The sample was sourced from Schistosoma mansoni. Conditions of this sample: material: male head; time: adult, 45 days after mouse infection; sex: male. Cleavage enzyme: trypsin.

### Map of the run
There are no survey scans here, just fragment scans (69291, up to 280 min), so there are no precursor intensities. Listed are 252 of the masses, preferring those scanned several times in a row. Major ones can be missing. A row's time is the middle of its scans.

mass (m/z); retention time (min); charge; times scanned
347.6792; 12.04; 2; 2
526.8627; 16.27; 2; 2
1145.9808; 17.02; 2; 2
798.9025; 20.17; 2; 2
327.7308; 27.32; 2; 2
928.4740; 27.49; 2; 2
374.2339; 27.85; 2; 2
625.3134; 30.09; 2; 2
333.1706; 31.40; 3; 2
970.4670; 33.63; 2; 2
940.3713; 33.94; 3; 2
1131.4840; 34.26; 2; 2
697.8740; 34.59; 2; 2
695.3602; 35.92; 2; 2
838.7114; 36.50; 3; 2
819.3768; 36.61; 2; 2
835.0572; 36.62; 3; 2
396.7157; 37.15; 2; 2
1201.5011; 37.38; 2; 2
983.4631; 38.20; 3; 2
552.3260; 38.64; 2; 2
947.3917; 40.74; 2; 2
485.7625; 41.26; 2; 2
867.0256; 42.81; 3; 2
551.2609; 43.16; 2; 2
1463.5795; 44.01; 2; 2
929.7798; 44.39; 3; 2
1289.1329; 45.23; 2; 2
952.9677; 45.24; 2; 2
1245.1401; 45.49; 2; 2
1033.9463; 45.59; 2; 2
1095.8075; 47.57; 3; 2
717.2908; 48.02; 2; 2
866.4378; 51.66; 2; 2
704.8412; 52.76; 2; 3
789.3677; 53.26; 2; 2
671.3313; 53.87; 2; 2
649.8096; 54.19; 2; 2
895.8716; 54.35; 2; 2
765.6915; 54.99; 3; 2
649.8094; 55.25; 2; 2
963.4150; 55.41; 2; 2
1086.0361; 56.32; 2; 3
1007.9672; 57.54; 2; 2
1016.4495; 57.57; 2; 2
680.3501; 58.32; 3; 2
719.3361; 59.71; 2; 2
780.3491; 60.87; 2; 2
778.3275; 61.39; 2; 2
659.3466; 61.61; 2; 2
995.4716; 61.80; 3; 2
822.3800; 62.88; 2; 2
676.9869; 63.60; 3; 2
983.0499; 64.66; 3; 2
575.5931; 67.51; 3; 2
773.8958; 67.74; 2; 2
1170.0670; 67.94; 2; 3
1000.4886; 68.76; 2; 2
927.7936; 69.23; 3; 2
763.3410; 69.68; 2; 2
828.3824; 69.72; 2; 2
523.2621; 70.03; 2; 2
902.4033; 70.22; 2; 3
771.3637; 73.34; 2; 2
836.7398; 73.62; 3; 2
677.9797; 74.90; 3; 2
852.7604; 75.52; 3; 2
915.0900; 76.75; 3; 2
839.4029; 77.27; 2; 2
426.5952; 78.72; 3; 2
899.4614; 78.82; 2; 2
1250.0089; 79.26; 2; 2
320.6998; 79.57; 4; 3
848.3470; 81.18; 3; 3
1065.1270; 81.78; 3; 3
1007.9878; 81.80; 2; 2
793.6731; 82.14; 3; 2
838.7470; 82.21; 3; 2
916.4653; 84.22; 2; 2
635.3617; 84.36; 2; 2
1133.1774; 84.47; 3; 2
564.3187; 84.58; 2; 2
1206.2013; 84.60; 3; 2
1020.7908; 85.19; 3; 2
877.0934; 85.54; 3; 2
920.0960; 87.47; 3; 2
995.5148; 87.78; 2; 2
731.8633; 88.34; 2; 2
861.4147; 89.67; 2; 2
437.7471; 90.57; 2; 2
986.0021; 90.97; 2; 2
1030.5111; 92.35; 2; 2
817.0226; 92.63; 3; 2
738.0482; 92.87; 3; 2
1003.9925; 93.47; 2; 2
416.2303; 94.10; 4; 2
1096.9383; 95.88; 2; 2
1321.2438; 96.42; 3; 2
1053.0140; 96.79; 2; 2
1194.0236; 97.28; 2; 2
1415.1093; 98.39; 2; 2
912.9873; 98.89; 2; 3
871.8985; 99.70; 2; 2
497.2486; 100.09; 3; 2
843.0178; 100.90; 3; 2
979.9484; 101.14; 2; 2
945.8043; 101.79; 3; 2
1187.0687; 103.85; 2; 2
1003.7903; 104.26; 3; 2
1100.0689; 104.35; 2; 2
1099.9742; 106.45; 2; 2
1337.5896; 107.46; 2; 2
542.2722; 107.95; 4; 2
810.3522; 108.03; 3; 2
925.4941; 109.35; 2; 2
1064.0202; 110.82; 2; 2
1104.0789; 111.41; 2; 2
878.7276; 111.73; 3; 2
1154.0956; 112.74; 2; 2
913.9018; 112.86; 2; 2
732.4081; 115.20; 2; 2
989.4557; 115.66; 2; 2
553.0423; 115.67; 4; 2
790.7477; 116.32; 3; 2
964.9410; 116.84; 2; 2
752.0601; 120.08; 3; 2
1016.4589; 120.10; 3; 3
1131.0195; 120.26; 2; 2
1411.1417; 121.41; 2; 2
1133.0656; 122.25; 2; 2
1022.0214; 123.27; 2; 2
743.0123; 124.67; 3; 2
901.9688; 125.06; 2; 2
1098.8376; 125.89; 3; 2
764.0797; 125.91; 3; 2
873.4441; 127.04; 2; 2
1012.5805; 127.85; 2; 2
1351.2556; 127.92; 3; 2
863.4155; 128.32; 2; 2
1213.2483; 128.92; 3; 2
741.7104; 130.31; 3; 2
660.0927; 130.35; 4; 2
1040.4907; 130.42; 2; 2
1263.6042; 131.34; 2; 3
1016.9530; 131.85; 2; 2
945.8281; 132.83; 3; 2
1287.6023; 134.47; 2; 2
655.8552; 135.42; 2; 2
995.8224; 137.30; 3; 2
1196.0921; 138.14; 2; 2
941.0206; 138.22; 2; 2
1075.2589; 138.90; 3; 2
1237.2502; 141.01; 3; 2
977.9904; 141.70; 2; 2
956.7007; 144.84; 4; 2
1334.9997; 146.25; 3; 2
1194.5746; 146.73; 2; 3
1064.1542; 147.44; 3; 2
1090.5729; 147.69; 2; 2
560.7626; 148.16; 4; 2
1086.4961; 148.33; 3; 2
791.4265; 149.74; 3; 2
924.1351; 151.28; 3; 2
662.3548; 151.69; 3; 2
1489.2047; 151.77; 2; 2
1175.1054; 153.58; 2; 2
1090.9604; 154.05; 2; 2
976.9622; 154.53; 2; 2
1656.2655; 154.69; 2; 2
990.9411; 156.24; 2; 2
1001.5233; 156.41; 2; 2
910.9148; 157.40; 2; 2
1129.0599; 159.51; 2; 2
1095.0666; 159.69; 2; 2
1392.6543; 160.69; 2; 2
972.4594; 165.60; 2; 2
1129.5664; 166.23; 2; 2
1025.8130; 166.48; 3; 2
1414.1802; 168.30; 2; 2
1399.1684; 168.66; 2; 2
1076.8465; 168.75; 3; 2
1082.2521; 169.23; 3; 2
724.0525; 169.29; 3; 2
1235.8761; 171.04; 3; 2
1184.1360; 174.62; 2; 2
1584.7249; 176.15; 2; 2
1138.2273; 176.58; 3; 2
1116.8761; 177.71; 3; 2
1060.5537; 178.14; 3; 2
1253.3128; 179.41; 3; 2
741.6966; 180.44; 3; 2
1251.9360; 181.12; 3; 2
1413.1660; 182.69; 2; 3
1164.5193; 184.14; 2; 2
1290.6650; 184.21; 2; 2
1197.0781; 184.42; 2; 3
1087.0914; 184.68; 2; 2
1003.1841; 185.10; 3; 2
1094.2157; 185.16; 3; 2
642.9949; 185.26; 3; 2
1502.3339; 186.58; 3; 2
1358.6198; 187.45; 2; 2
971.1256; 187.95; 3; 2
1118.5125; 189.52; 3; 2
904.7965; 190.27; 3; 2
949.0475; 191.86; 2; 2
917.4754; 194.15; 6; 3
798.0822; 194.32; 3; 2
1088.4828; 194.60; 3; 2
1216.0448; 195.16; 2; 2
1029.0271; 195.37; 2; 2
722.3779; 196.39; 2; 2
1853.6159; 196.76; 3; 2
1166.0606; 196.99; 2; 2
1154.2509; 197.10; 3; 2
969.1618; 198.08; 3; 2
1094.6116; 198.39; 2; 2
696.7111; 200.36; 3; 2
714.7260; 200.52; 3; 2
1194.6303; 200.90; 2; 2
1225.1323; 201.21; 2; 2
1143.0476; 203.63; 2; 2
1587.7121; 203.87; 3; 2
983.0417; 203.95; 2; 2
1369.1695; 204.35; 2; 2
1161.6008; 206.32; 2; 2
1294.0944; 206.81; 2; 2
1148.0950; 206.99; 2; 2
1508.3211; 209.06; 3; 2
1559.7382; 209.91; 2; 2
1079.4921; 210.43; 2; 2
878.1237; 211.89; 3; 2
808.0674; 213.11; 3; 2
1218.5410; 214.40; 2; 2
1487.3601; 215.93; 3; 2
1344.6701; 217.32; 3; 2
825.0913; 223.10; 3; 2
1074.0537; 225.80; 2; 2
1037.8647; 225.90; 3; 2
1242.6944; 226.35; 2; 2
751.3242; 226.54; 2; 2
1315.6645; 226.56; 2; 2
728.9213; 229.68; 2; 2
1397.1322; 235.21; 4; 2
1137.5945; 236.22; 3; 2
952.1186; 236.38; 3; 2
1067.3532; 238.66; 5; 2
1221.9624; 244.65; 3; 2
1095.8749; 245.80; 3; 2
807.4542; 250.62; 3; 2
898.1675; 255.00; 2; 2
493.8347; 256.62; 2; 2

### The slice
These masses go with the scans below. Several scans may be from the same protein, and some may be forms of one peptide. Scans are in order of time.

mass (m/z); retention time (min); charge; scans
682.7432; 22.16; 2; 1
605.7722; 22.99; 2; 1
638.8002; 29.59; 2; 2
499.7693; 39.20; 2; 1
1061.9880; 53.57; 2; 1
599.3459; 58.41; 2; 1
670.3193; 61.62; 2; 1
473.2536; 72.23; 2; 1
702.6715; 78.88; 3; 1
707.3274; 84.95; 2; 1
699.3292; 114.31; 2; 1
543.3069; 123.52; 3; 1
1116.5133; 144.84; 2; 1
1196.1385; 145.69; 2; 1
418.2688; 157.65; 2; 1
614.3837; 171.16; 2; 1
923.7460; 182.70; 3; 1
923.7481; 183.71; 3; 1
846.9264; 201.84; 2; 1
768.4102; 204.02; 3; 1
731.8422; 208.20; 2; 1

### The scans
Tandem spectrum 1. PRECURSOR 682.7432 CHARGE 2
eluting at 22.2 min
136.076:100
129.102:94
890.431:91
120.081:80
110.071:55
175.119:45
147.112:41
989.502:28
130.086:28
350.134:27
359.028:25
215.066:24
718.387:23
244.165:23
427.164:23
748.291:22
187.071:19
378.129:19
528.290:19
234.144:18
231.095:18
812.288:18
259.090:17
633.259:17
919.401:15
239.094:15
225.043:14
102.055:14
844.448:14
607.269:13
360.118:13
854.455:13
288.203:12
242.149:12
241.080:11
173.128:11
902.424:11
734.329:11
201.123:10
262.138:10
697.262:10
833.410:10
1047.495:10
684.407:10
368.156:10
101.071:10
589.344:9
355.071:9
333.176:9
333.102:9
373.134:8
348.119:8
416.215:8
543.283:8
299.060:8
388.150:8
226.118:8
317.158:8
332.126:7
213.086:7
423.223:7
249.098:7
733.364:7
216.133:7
Fragment annotation: a1 = 102.055, immonium F = 120.081, y1-18 = 129.102, y1-17 = 130.086, y1 = 147.112, a2 = 231.095, b2-18 = 241.080, b2 = 259.090, y2 = 262.138, y3 = 333.176, b3-18 = 388.150, y4-64 = 416.215, y6-64 = 633.259, y6 = 697.262, y7-64 = 748.291, y7 = 812.288
First choice: EEFM[+15.9949]DGC[+57.0215]M[+15.9949]ADK
Confidence: near certain, 99%
Protein: Putative neuronal calcium sensor (A0A3Q0KH73)

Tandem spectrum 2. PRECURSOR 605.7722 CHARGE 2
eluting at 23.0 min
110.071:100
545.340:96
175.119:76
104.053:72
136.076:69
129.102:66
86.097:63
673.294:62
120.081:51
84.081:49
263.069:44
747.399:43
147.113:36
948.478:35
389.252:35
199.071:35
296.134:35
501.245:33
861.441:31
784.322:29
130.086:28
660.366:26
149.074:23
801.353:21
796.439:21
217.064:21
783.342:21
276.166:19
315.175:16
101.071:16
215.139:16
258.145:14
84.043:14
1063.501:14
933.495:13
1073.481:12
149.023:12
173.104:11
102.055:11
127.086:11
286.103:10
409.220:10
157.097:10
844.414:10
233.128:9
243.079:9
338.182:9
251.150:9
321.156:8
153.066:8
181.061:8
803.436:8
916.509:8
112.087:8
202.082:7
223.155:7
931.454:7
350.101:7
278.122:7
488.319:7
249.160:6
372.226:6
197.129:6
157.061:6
Fragment annotation: immonium L/I = 86.097, immonium M = 104.053, immonium R-17 = 112.087, y1 = 175.119, b2-64 = 199.071, b2 = 263.069, y2 = 276.166, b3-64 = 286.103, b3 = 350.101, y3-17 = 372.226, y3 = 389.252, y4 = 488.319, y5 = 545.340, y6 = 660.366, y7 = 747.399, y8-17 = 844.414, y8 = 861.441, y9-17 = 931.454, y9 = 948.478, y10 = 1063.501
First choice: M[+15.9949]DSNSDGVLTR
Confidence: near certain, 99%
Protein: Putative neuronal calcium sensor (A0A3Q0KH73)

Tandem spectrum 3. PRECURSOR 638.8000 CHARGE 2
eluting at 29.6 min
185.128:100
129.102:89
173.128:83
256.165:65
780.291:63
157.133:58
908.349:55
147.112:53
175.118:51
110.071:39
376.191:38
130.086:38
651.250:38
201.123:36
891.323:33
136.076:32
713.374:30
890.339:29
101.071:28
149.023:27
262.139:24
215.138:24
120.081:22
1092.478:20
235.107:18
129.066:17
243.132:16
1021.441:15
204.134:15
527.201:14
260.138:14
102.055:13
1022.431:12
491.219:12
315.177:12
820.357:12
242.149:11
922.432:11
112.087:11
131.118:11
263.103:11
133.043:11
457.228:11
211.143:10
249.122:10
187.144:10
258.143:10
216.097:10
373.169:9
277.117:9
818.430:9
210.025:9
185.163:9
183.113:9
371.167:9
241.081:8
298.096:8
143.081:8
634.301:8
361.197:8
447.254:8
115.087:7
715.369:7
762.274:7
Fragment annotation: immonium Q = 101.071, immonium E = 102.055, immonium R-17 = 112.087, immonium C(cam) = 133.043, a2 = 157.133, y1 = 175.118, b2 = 185.128, b3 = 256.165, y3 = 376.191, y4 = 491.219, y5 = 651.250, y6-18 = 762.274, y6 = 780.291, y7-18 = 890.339, y7-17 = 891.323, y7 = 908.349, y8 = 1021.441, y9 = 1092.478
First choice: IAALQEC[+57.0215]DNSR
Confidence: near certain, 99%
Protein: Programmed cell death protein 10 (C4Q5Z1)

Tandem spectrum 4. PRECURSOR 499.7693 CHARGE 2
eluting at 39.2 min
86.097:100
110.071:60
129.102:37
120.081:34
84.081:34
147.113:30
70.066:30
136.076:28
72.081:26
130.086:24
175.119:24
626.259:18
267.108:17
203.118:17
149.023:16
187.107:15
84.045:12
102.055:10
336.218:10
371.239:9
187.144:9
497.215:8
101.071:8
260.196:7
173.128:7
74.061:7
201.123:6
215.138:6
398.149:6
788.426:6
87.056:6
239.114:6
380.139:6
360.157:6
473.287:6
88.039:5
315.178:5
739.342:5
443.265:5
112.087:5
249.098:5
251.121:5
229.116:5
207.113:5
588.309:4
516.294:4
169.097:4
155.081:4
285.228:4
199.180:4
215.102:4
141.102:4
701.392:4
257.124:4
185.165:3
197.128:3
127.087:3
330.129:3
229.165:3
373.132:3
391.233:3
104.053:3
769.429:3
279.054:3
Fragment annotation: immonium V = 72.081, immonium E-18 = 84.045, immonium K-17 = 84.081, immonium L/I = 86.097, immonium E = 102.055, immonium M = 104.053, immonium H = 110.071, y1-18 = 129.102, y1-17 = 130.086, y1 = 147.113, internal VE-28 = 201.123, internal VE = 229.116, a2 = 239.114, b2-18 = 249.098, y2 = 260.196, b2 = 267.108, internal EMV = 360.157, b3-18 = 380.139, b3 = 398.149, b4 = 497.215, b5 = 626.259, b6 = 739.342
First choice: HEMVEIIK
Confidence: near certain, 99%
Protein: Putative neuronal calcium sensor (A0A3Q0KH73)

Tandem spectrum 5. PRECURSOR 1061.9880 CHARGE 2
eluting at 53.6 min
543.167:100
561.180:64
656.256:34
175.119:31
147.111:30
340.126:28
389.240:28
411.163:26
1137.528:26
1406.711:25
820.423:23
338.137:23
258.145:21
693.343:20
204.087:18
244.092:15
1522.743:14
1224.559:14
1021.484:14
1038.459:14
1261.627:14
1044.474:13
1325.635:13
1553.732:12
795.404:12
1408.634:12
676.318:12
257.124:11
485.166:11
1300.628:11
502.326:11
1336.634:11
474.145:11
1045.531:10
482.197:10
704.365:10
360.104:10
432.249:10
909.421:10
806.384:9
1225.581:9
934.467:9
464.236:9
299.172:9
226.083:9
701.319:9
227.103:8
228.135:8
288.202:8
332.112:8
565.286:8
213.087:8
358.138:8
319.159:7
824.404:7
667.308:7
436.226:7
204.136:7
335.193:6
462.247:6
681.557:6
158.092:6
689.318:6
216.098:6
Fragment annotation: y1 = 147.111, a2 = 216.098, b2-18 = 226.083, b2 = 244.092, internal NAA = 257.124, internal ALN = 299.172, y3 = 335.193, b3-18 = 340.126, b3 = 358.138, b4-18 = 411.163, y4 = 464.236, b5-18 = 482.197, y5 = 565.286, b7-17 = 667.308, y6-17 = 676.318, y6 = 693.343, y8 = 909.421, y9 = 1038.459, y10 = 1137.528, y11 = 1224.559
First choice: ENNAAALNTSVETDQTESTK
Confidence: near certain, 99%
Protein: U2 small nuclear ribonucleoprotein A' (G4V7P9)

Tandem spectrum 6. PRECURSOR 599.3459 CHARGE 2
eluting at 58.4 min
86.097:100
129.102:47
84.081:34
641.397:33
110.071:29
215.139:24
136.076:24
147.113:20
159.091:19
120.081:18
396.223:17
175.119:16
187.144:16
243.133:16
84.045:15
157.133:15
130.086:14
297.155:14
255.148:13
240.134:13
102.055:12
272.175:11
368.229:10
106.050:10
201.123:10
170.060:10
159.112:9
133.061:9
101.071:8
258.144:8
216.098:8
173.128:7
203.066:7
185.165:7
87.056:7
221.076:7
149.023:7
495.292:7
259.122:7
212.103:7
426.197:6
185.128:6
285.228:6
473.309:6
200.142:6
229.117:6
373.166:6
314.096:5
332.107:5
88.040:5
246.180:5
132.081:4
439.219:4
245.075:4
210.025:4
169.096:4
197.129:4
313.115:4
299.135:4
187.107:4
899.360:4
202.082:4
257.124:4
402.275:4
Fragment annotation: immonium E-18 = 84.045, immonium K-17 = 84.081, immonium L/I = 86.097, immonium N = 87.056, immonium E = 102.055, y1-18 = 129.102, y1-17 = 130.086, y1 = 147.113, a2 = 215.139, internal PAA = 240.134, b2 = 243.133, y2 = 246.180, internal PAAG = 297.155, internal PAAGV = 396.223, y4 = 402.275, b4-18 = 426.197, y5 = 473.309, internal PAAGVV = 495.292, y7 = 641.397
First choice: IENSIPAAGVVK
Confidence: near certain, 99%
Protein: U2 small nuclear ribonucleoprotein A' (G4V7P9)

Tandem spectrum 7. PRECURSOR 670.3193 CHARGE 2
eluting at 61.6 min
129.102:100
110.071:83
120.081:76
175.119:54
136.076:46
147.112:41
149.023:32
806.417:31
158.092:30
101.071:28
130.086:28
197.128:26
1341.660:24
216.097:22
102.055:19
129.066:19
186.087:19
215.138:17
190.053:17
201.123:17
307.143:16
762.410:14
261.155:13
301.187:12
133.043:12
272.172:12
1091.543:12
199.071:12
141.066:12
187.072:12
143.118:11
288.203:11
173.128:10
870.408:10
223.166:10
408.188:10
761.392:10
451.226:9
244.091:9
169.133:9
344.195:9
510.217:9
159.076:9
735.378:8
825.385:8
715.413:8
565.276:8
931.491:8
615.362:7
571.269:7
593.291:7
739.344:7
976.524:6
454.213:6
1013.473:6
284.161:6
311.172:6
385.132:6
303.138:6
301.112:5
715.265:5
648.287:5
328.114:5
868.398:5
Fragment annotation: immonium E = 102.055, immonium F = 120.081, y1-18 = 129.102, y1-17 = 130.086, y1 = 147.112, b2-17 = 199.071, b2 = 216.097, y3 = 261.155, b3-17 = 328.114, b4-17 = 385.132, y4 = 408.188, y8-64 = 761.392, y8 = 825.385, y10-64 = 931.491
First choice: TNEGLGFNVM[+15.9949]GGK
Confidence: very likely, 85%
Protein: Lin-7-like proteins (C4QC83)

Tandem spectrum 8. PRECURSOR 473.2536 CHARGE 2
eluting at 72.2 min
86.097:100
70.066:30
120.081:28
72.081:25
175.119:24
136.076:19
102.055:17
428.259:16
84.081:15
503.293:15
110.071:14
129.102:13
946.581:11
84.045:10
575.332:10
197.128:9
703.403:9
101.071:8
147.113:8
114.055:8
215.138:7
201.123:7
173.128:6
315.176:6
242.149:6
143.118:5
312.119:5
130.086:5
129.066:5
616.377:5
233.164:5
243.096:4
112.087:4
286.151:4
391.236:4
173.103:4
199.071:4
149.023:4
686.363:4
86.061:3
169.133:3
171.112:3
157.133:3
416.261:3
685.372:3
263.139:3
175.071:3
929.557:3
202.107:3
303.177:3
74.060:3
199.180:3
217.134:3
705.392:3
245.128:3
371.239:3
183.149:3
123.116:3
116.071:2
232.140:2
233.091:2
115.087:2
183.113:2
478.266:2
Fragment annotation: immonium E-18 = 84.045, a1 = 86.061, immonium L/I = 86.097, immonium Q = 101.071, immonium E = 102.055, immonium R-17 = 112.087, b1 = 114.055, y1 = 175.119, b2 = 243.096, y2-17 = 286.151, y2 = 303.177, b3-18 = 312.119, y3 = 416.261, y4 = 503.293, y5 = 616.377, y6 = 703.403
First choice: [+42.0106]-AESLSLQR
Confidence: near certain, 99%
Protein: Lin-7-like proteins (C4QC83)

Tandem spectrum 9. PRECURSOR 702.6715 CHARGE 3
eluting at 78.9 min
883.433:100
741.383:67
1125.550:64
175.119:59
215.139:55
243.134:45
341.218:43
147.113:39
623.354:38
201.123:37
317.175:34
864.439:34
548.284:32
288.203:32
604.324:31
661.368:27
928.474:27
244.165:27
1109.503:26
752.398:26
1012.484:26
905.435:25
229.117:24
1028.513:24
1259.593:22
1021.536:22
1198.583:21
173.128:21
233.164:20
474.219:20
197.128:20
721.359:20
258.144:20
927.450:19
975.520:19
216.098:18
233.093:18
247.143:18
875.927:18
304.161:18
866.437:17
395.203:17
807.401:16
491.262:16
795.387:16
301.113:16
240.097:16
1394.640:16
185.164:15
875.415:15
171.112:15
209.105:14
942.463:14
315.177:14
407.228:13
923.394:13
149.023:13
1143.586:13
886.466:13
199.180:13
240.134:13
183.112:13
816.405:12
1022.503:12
Fragment annotation: y1 = 175.119, b3 = 301.113, y2 = 304.161, b9-18 = 866.437, y7 = 923.394, y9 = 1109.503
First choice: GDQLLSVNGISVESEHHER
Confidence: very likely, 90%
Protein: Lin-7-like proteins (C4QC83)

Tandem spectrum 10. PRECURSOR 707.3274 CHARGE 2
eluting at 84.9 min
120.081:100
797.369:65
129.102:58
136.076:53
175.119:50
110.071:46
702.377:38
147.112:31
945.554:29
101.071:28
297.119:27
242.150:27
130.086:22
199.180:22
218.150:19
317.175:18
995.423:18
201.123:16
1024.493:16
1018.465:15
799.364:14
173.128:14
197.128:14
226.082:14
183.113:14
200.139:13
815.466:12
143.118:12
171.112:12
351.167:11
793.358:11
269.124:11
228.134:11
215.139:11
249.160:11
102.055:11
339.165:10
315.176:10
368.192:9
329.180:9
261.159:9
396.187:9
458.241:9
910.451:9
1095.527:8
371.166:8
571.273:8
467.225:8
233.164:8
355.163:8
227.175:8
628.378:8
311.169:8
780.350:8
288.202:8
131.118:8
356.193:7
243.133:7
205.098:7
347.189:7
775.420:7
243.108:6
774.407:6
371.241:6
Fragment annotation: immonium Q = 101.071, immonium F = 120.081, y1 = 175.119, a2 = 199.180, b2 = 227.175, y2 = 288.202, y3-64 = 371.241, y8-64 = 995.423
First choice: ILQSDFC[+57.0215]DM[+15.9949]IR
Confidence: very likely, 90%
Protein: Lin-7-like proteins (C4QC83)
Likely co-fragmented peptide: LGFANLPEQMHR, charge 2, m/z 706.86; its peaks: b2 = 171.112, y4 = 571.273, y6 = 797.369, y7 = 910.451, y8 = 1024.493

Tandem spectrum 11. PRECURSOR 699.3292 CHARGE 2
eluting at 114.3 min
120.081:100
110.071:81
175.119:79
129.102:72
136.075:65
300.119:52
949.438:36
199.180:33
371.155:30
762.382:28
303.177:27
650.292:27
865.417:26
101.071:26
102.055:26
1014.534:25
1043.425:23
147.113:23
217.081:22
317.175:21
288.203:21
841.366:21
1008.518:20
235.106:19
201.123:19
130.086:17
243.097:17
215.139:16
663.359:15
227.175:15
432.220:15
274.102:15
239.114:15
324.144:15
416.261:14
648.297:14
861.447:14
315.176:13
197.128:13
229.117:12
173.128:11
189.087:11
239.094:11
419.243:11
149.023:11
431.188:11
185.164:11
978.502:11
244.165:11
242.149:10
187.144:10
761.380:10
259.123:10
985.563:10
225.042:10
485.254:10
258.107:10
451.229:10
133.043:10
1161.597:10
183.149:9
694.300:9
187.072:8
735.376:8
Relative to scan 10, the neutral mass is about 16.00 Da lighter. Recurring here: that scan's b2, y1 and y2.
Fragment annotation: immonium Q = 101.071, immonium F = 120.081, immonium C(cam) = 133.043, y1 = 175.119, a2 = 199.180, b2 = 227.175, y2 = 288.203, y3 = 419.243, y5 = 694.300, y6 = 841.366, y8 = 1043.425
First choice: ILQSDFC[+57.0215]DMIR
Confidence: near certain, 99%
Protein: Lin-7-like proteins (C4QC83)

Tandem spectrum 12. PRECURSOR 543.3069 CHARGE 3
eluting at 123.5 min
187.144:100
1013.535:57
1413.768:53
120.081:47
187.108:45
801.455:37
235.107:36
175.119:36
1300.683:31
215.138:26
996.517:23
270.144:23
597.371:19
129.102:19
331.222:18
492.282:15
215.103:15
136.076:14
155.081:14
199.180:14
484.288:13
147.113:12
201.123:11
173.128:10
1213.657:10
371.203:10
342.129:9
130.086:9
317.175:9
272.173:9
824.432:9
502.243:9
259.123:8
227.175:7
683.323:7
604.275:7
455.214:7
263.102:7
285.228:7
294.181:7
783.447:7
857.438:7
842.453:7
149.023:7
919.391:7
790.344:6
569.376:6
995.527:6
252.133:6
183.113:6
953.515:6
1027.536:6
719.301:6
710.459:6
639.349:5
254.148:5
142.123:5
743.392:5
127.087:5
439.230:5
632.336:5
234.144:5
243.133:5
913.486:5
Fragment annotation: internal LS-28 = 173.128, y1 = 175.119, internal LS-18 = 183.113, a2 = 187.144, internal IL-28 = 199.180, internal LS = 201.123, b2 = 215.138, internal IL = 227.175, internal EI = 243.133, y2 = 331.222, internal PDE = 342.129, internal IPDE = 455.214, internal PDEIID = 683.323, y6-18 = 783.447, y6 = 801.455, y8-18 = 995.527, y8-17 = 996.517, y8 = 1013.535, y10 = 1213.657, y11 = 1300.683, y12 = 1413.768
First choice: TILSSIPDEIIDRR
Confidence: near certain, 99%
Protein: Programmed cell death protein 10 (C4Q5Z1)

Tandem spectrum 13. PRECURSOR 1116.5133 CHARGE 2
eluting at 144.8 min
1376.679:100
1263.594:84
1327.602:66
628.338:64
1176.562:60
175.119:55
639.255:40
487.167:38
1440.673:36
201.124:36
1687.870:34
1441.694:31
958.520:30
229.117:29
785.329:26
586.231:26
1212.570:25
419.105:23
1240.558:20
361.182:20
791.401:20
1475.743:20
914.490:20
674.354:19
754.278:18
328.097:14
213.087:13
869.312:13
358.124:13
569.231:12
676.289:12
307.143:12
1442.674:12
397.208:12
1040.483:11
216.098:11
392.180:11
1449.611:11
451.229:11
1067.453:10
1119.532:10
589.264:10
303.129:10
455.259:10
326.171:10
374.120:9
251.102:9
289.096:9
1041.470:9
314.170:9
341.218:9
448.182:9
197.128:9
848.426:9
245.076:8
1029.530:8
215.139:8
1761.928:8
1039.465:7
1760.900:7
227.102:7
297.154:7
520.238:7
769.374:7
Fragment annotation: y1 = 175.119, b2 = 289.096, b3-17 = 419.105, y9 = 1040.483, y11 = 1212.570, y12 = 1327.602, y13 = 1440.673
First choice: QC[+57.0215]M[+15.9949]LEILDTAGTEQFTAMR with an M+1 precursor
Confidence: likely, 75%
Protein: small monomeric GTPase (G4VFV4), if the peptide is right

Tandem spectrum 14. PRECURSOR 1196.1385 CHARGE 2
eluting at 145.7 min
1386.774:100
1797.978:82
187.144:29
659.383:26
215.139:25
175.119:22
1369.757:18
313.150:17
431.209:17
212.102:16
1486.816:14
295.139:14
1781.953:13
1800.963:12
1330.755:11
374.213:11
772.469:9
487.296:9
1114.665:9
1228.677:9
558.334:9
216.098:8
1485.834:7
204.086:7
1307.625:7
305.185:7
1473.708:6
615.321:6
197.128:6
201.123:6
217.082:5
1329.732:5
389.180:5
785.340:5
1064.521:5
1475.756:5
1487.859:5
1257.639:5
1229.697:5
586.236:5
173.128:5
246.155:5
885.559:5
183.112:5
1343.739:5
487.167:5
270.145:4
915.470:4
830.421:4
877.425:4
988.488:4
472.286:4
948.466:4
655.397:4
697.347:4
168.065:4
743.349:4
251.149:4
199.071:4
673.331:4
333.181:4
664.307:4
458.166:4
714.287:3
Fragment annotation: nothing assigned
First choice: no peptide assigned

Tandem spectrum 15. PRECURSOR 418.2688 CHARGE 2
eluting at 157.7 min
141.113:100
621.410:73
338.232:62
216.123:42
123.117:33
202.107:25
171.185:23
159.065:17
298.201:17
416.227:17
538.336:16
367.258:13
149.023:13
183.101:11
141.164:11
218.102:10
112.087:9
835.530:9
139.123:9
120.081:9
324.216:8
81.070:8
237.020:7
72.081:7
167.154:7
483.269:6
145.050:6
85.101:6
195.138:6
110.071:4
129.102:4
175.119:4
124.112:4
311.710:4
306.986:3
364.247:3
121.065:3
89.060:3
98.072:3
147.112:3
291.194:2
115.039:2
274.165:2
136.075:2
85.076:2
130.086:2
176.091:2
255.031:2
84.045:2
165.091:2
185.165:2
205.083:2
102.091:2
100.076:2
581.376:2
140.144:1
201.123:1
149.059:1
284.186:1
Fragment annotation: nothing assigned
First choice: no reliable match

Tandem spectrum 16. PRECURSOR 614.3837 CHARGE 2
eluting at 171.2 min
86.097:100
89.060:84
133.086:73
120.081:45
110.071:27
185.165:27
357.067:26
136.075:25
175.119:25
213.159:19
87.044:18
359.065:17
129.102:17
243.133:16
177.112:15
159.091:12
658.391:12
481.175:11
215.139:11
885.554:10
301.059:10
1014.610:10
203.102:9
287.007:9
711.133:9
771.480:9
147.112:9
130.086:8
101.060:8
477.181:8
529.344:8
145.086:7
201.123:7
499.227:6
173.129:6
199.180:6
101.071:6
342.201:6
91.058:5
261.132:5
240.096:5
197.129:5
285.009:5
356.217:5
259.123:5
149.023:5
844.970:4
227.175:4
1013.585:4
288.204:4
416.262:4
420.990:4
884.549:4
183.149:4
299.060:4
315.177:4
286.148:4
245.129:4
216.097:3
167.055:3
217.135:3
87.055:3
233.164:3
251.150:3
Fragment annotation: immonium L/I = 86.097, immonium Q = 101.071, y1 = 175.119, a2 = 185.165, b2 = 213.159, y2-17 = 286.148, b3 = 342.201, internal LEL = 356.217, y3 = 416.262, y4 = 529.344, y5 = 658.391, y6 = 771.480, y7 = 884.549, y7 M+1 = 885.554, y8 = 1013.585
First choice: VLELLEILQR with an M+2 precursor
Confidence: very likely, 90%
Protein: Lin-7-like proteins (C4QC83)

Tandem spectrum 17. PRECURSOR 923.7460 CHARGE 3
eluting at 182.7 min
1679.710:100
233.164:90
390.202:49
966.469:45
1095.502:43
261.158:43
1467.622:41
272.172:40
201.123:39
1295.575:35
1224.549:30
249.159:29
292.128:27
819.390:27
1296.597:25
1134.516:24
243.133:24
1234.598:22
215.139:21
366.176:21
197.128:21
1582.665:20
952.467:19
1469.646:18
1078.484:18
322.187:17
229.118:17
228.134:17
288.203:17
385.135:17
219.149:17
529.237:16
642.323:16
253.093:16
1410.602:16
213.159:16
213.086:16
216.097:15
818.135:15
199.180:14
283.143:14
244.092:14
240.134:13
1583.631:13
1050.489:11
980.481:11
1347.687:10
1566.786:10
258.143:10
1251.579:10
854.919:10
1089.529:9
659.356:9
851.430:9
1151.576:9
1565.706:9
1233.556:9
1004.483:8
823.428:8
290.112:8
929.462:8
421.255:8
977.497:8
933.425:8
Fragment annotation: internal EV-28 = 201.123, internal PD = 213.086, internal IE-28 = 215.139, internal EV = 229.118, a2 = 233.164, internal IE = 243.133, internal GDA = 244.092, b2 = 261.158, internal SGF = 292.128, y2 = 322.187, internal PDGD = 385.135, b3 = 390.202, y3 = 421.255, y5 = 659.356, y6 = 819.390, y7 = 966.469, y8-17 = 1078.484, y8 = 1095.502, y9 = 1224.549, y10 = 1295.575, y11 = 1410.602, y12 = 1467.622, y13 = 1582.665, y14 = 1679.710
First choice: FIEVYSGFFPDGDAEEFC[+57.0215]THVFR
Confidence: near certain, 99%
Protein: Putative neuronal calcium sensor (A0A3Q0KH73)

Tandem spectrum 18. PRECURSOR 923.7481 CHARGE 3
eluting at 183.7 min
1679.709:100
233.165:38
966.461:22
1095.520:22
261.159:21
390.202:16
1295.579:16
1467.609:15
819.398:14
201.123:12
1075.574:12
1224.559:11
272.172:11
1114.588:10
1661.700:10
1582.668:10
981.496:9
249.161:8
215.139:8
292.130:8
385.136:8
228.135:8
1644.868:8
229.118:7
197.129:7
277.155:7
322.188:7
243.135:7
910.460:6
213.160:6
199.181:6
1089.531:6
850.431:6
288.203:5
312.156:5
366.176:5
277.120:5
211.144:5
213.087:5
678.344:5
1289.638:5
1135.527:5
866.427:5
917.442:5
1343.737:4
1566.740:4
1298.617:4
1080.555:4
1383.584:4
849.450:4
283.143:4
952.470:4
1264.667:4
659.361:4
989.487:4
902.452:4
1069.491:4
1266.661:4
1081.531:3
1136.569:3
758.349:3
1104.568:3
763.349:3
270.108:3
The same precursor as scan 17. Shared peaks include scan 17's y6, y7, y8, y9, y10, y12, y13 and y14.
Fragment annotation: internal EV-28 = 201.123, internal PD = 213.087, internal IE-28 = 215.139, internal EV = 229.118, a2 = 233.165, internal IE = 243.135, b2 = 261.159, internal PDG = 270.108, internal EF = 277.120, internal SGF = 292.130, y2 = 322.188, internal PDGD = 385.136, b3 = 390.202, y5 = 659.361, y6 = 819.398, y7 = 966.461, y8 = 1095.520, y9 = 1224.559, y10 = 1295.579, y12 = 1467.609, y13 = 1582.668, y14-18 = 1661.700, y14 = 1679.709
First choice: FIEVYSGFFPDGDAEEFC[+57.0215]THVFR
Confidence: near certain, 99%
Protein: Putative neuronal calcium sensor (A0A3Q0KH73)

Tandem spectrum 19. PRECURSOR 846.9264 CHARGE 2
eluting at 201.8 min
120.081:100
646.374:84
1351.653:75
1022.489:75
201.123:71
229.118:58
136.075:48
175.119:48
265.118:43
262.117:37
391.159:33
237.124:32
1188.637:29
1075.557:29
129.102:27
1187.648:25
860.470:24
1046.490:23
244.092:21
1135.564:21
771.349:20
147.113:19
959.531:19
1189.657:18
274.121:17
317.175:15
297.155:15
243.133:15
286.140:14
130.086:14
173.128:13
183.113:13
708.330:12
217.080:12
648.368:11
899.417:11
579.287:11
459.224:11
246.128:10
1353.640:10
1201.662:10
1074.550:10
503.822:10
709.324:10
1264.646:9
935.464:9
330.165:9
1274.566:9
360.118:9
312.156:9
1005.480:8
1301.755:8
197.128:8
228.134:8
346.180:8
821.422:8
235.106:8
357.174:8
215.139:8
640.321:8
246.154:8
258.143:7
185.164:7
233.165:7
Fragment annotation: immonium F = 120.081, y1 = 175.119, a2 = 201.123, b2 = 229.118, internal ISE-18 = 312.156, internal ISE = 330.165, internal NIE = 357.174, y7-18(2+) = 459.224, y4 = 579.287, y5 = 708.330, y6 = 821.422, y7 = 935.464, y8 = 1022.489, y9 = 1135.564, y11 = 1351.653, b12-18 = 1353.640
First choice: DLISEISNIEEQFR
Confidence: near certain, 99%
Protein: Putative dna-directed rna polymerase II 13.3 kD polypeptide (G4VFR0)
Likely co-fragmented peptide: FNEILDVVDGIMVAR, charge 2, m/z 845.95; its peaks: y2 = 246.154, b2 = 262.117, b3 = 391.159, y6 = 646.374, y8 = 860.470, y9 = 959.531, y11 = 1187.648

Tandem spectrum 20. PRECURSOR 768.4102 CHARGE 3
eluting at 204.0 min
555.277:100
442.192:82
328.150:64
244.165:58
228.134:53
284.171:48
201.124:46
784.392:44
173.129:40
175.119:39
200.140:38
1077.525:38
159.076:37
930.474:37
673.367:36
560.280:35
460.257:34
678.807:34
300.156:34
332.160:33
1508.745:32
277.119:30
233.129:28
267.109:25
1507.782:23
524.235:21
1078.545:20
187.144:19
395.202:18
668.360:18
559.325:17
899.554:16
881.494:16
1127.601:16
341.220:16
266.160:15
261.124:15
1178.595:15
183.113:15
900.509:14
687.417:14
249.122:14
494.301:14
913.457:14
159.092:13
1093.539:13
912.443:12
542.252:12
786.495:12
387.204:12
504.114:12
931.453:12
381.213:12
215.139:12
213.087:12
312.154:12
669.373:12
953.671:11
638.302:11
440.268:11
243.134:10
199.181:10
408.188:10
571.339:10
Fragment annotation: y2-18 = 266.160, y2 = 284.171, a3 = 300.156, b3 = 328.150, internal PYA = 332.160, internal LNL = 341.220, y3-18 = 395.202, b4 = 442.192, internal KPYA = 460.257, b5 = 555.277, y4 = 560.280, b6 = 668.360, y5 = 673.367, y6-17 = 784.392, y7-18 = 912.443, y7 = 930.474, y8 = 1077.525, b10 = 1127.601
First choice: [+42.0106]-GDLNLLKPYAVFEQLFEHK
Confidence: near certain, 99%
Protein: Ribosomal RNA-processing protein 42 (G4LX43)

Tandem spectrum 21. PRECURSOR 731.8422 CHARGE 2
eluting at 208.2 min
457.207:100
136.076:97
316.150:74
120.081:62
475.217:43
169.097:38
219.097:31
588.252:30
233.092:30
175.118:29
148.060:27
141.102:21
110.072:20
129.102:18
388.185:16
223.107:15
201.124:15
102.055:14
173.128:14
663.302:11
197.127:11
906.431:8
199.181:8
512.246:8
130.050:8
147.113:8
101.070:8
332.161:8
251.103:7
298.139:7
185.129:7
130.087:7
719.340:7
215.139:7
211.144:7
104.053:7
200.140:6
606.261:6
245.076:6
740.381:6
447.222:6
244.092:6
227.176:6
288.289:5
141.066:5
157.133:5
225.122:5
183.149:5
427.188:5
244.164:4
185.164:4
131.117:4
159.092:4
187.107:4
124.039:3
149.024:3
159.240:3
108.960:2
Fragment annotation: immonium Q = 101.070, immonium E = 102.055, immonium M = 104.053, y1-18 = 130.050, immonium Y = 136.076, internal PA-28 = 141.102, y1 = 148.060, internal LA-28 = 157.133, internal PA = 169.097, internal LA = 185.129, a2 = 197.127, internal LL-28 = 199.181, y2 = 219.097, internal YS-28 = 223.107, b2 = 225.122, internal LL = 227.176, internal YS-18 = 233.092, internal DE = 245.076, internal YS = 251.103, y3-18 = 298.139, y3 = 316.150, internal SML = 332.161, b3 = 388.185, a4 = 447.222, b4-18 = 457.207, b4 = 475.217, b5-18 = 588.252, b5 = 606.261, b6 = 719.340
First choice: [-17.0265]-QLYSMLLADEPAE
Confidence: near certain, 99%
Protein: Putative neuronal calcium sensor (A0A3Q0KH73)

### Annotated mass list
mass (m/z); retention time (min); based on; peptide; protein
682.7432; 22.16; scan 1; EEFM[+15.9949]DGC[+57.0215]M[+15.9949]ADK; Putative neuronal calcium sensor (A0A3Q0KH73)
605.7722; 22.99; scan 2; M[+15.9949]DSNSDGVLTR; Putative neuronal calcium sensor (A0A3Q0KH73)
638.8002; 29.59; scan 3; IAALQEC[+57.0215]DNSR; Programmed cell death protein 10 (C4Q5Z1)
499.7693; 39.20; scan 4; HEMVEIIK; Putative neuronal calcium sensor (A0A3Q0KH73)
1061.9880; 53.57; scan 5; ENNAAALNTSVETDQTESTK; U2 small nuclear ribonucleoprotein A' (G4V7P9)
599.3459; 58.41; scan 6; IENSIPAAGVVK; U2 small nuclear ribonucleoprotein A' (G4V7P9)
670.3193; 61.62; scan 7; TNEGLGFNVM[+15.9949]GGK; Lin-7-like proteins (C4QC83)
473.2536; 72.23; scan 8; [+42.0106]-AESLSLQR; Lin-7-like proteins (C4QC83)
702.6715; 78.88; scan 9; GDQLLSVNGISVESEHHER; Lin-7-like proteins (C4QC83)
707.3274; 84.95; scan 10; ILQSDFC[+57.0215]DM[+15.9949]IR; Lin-7-like proteins (C4QC83)
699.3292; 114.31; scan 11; ILQSDFC[+57.0215]DMIR; Lin-7-like proteins (C4QC83)
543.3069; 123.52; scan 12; TILSSIPDEIIDRR; Programmed cell death protein 10 (C4Q5Z1)
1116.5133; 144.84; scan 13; QC[+57.0215]M[+15.9949]LEILDTAGTEQFTAMR with an M+1 precursor (uncertain); small monomeric GTPase (G4VFV4), if the peptide is right
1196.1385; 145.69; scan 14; not assigned; -
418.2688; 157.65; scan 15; not assigned; -
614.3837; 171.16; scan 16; VLELLEILQR with an M+2 precursor; Lin-7-like proteins (C4QC83)
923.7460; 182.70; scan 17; FIEVYSGFFPDGDAEEFC[+57.0215]THVFR; Putative neuronal calcium sensor (A0A3Q0KH73)
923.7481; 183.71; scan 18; FIEVYSGFFPDGDAEEFC[+57.0215]THVFR; Putative neuronal calcium sensor (A0A3Q0KH73)
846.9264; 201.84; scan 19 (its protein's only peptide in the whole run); DLISEISNIEEQFR; Putative dna-directed rna polymerase II 13.3 kD polypeptide (G4VFR0) (rests on one peptide)
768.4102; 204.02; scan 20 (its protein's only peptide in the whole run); [+42.0106]-GDLNLLKPYAVFEQLFEHK; Ribosomal RNA-processing protein 42 (G4LX43) (rests on one peptide)
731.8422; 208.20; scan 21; [-17.0265]-QLYSMLLADEPAE; Putative neuronal calcium sensor (A0A3Q0KH73)

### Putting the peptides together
- Scans 1, 2, 4, 17, 18 and 21: 5 peptides of Putative neuronal calcium sensor (A0A3Q0KH73). These scans cover residues 51-73, 122-129 and 157-191 of its 191 residues.
- Scans 3 and 12: 2 peptides of Programmed cell death protein 10 (C4Q5Z1). These scans cover residues 86-96 and 115-128 of its 216 residues.
- Scans 5 and 6: 2 peptides of U2 small nuclear ribonucleoprotein A' (G4V7P9). These scans cover residues 187-198 and 233-252 of its 335 residues.
- Scans 7, 8, 9, 10, 11 and 16: 5 peptides of Lin-7-like proteins (C4QC83). These scans cover residues 2-9, 14-23, 38-48, 96-108 and 134-152 of its 193 residues.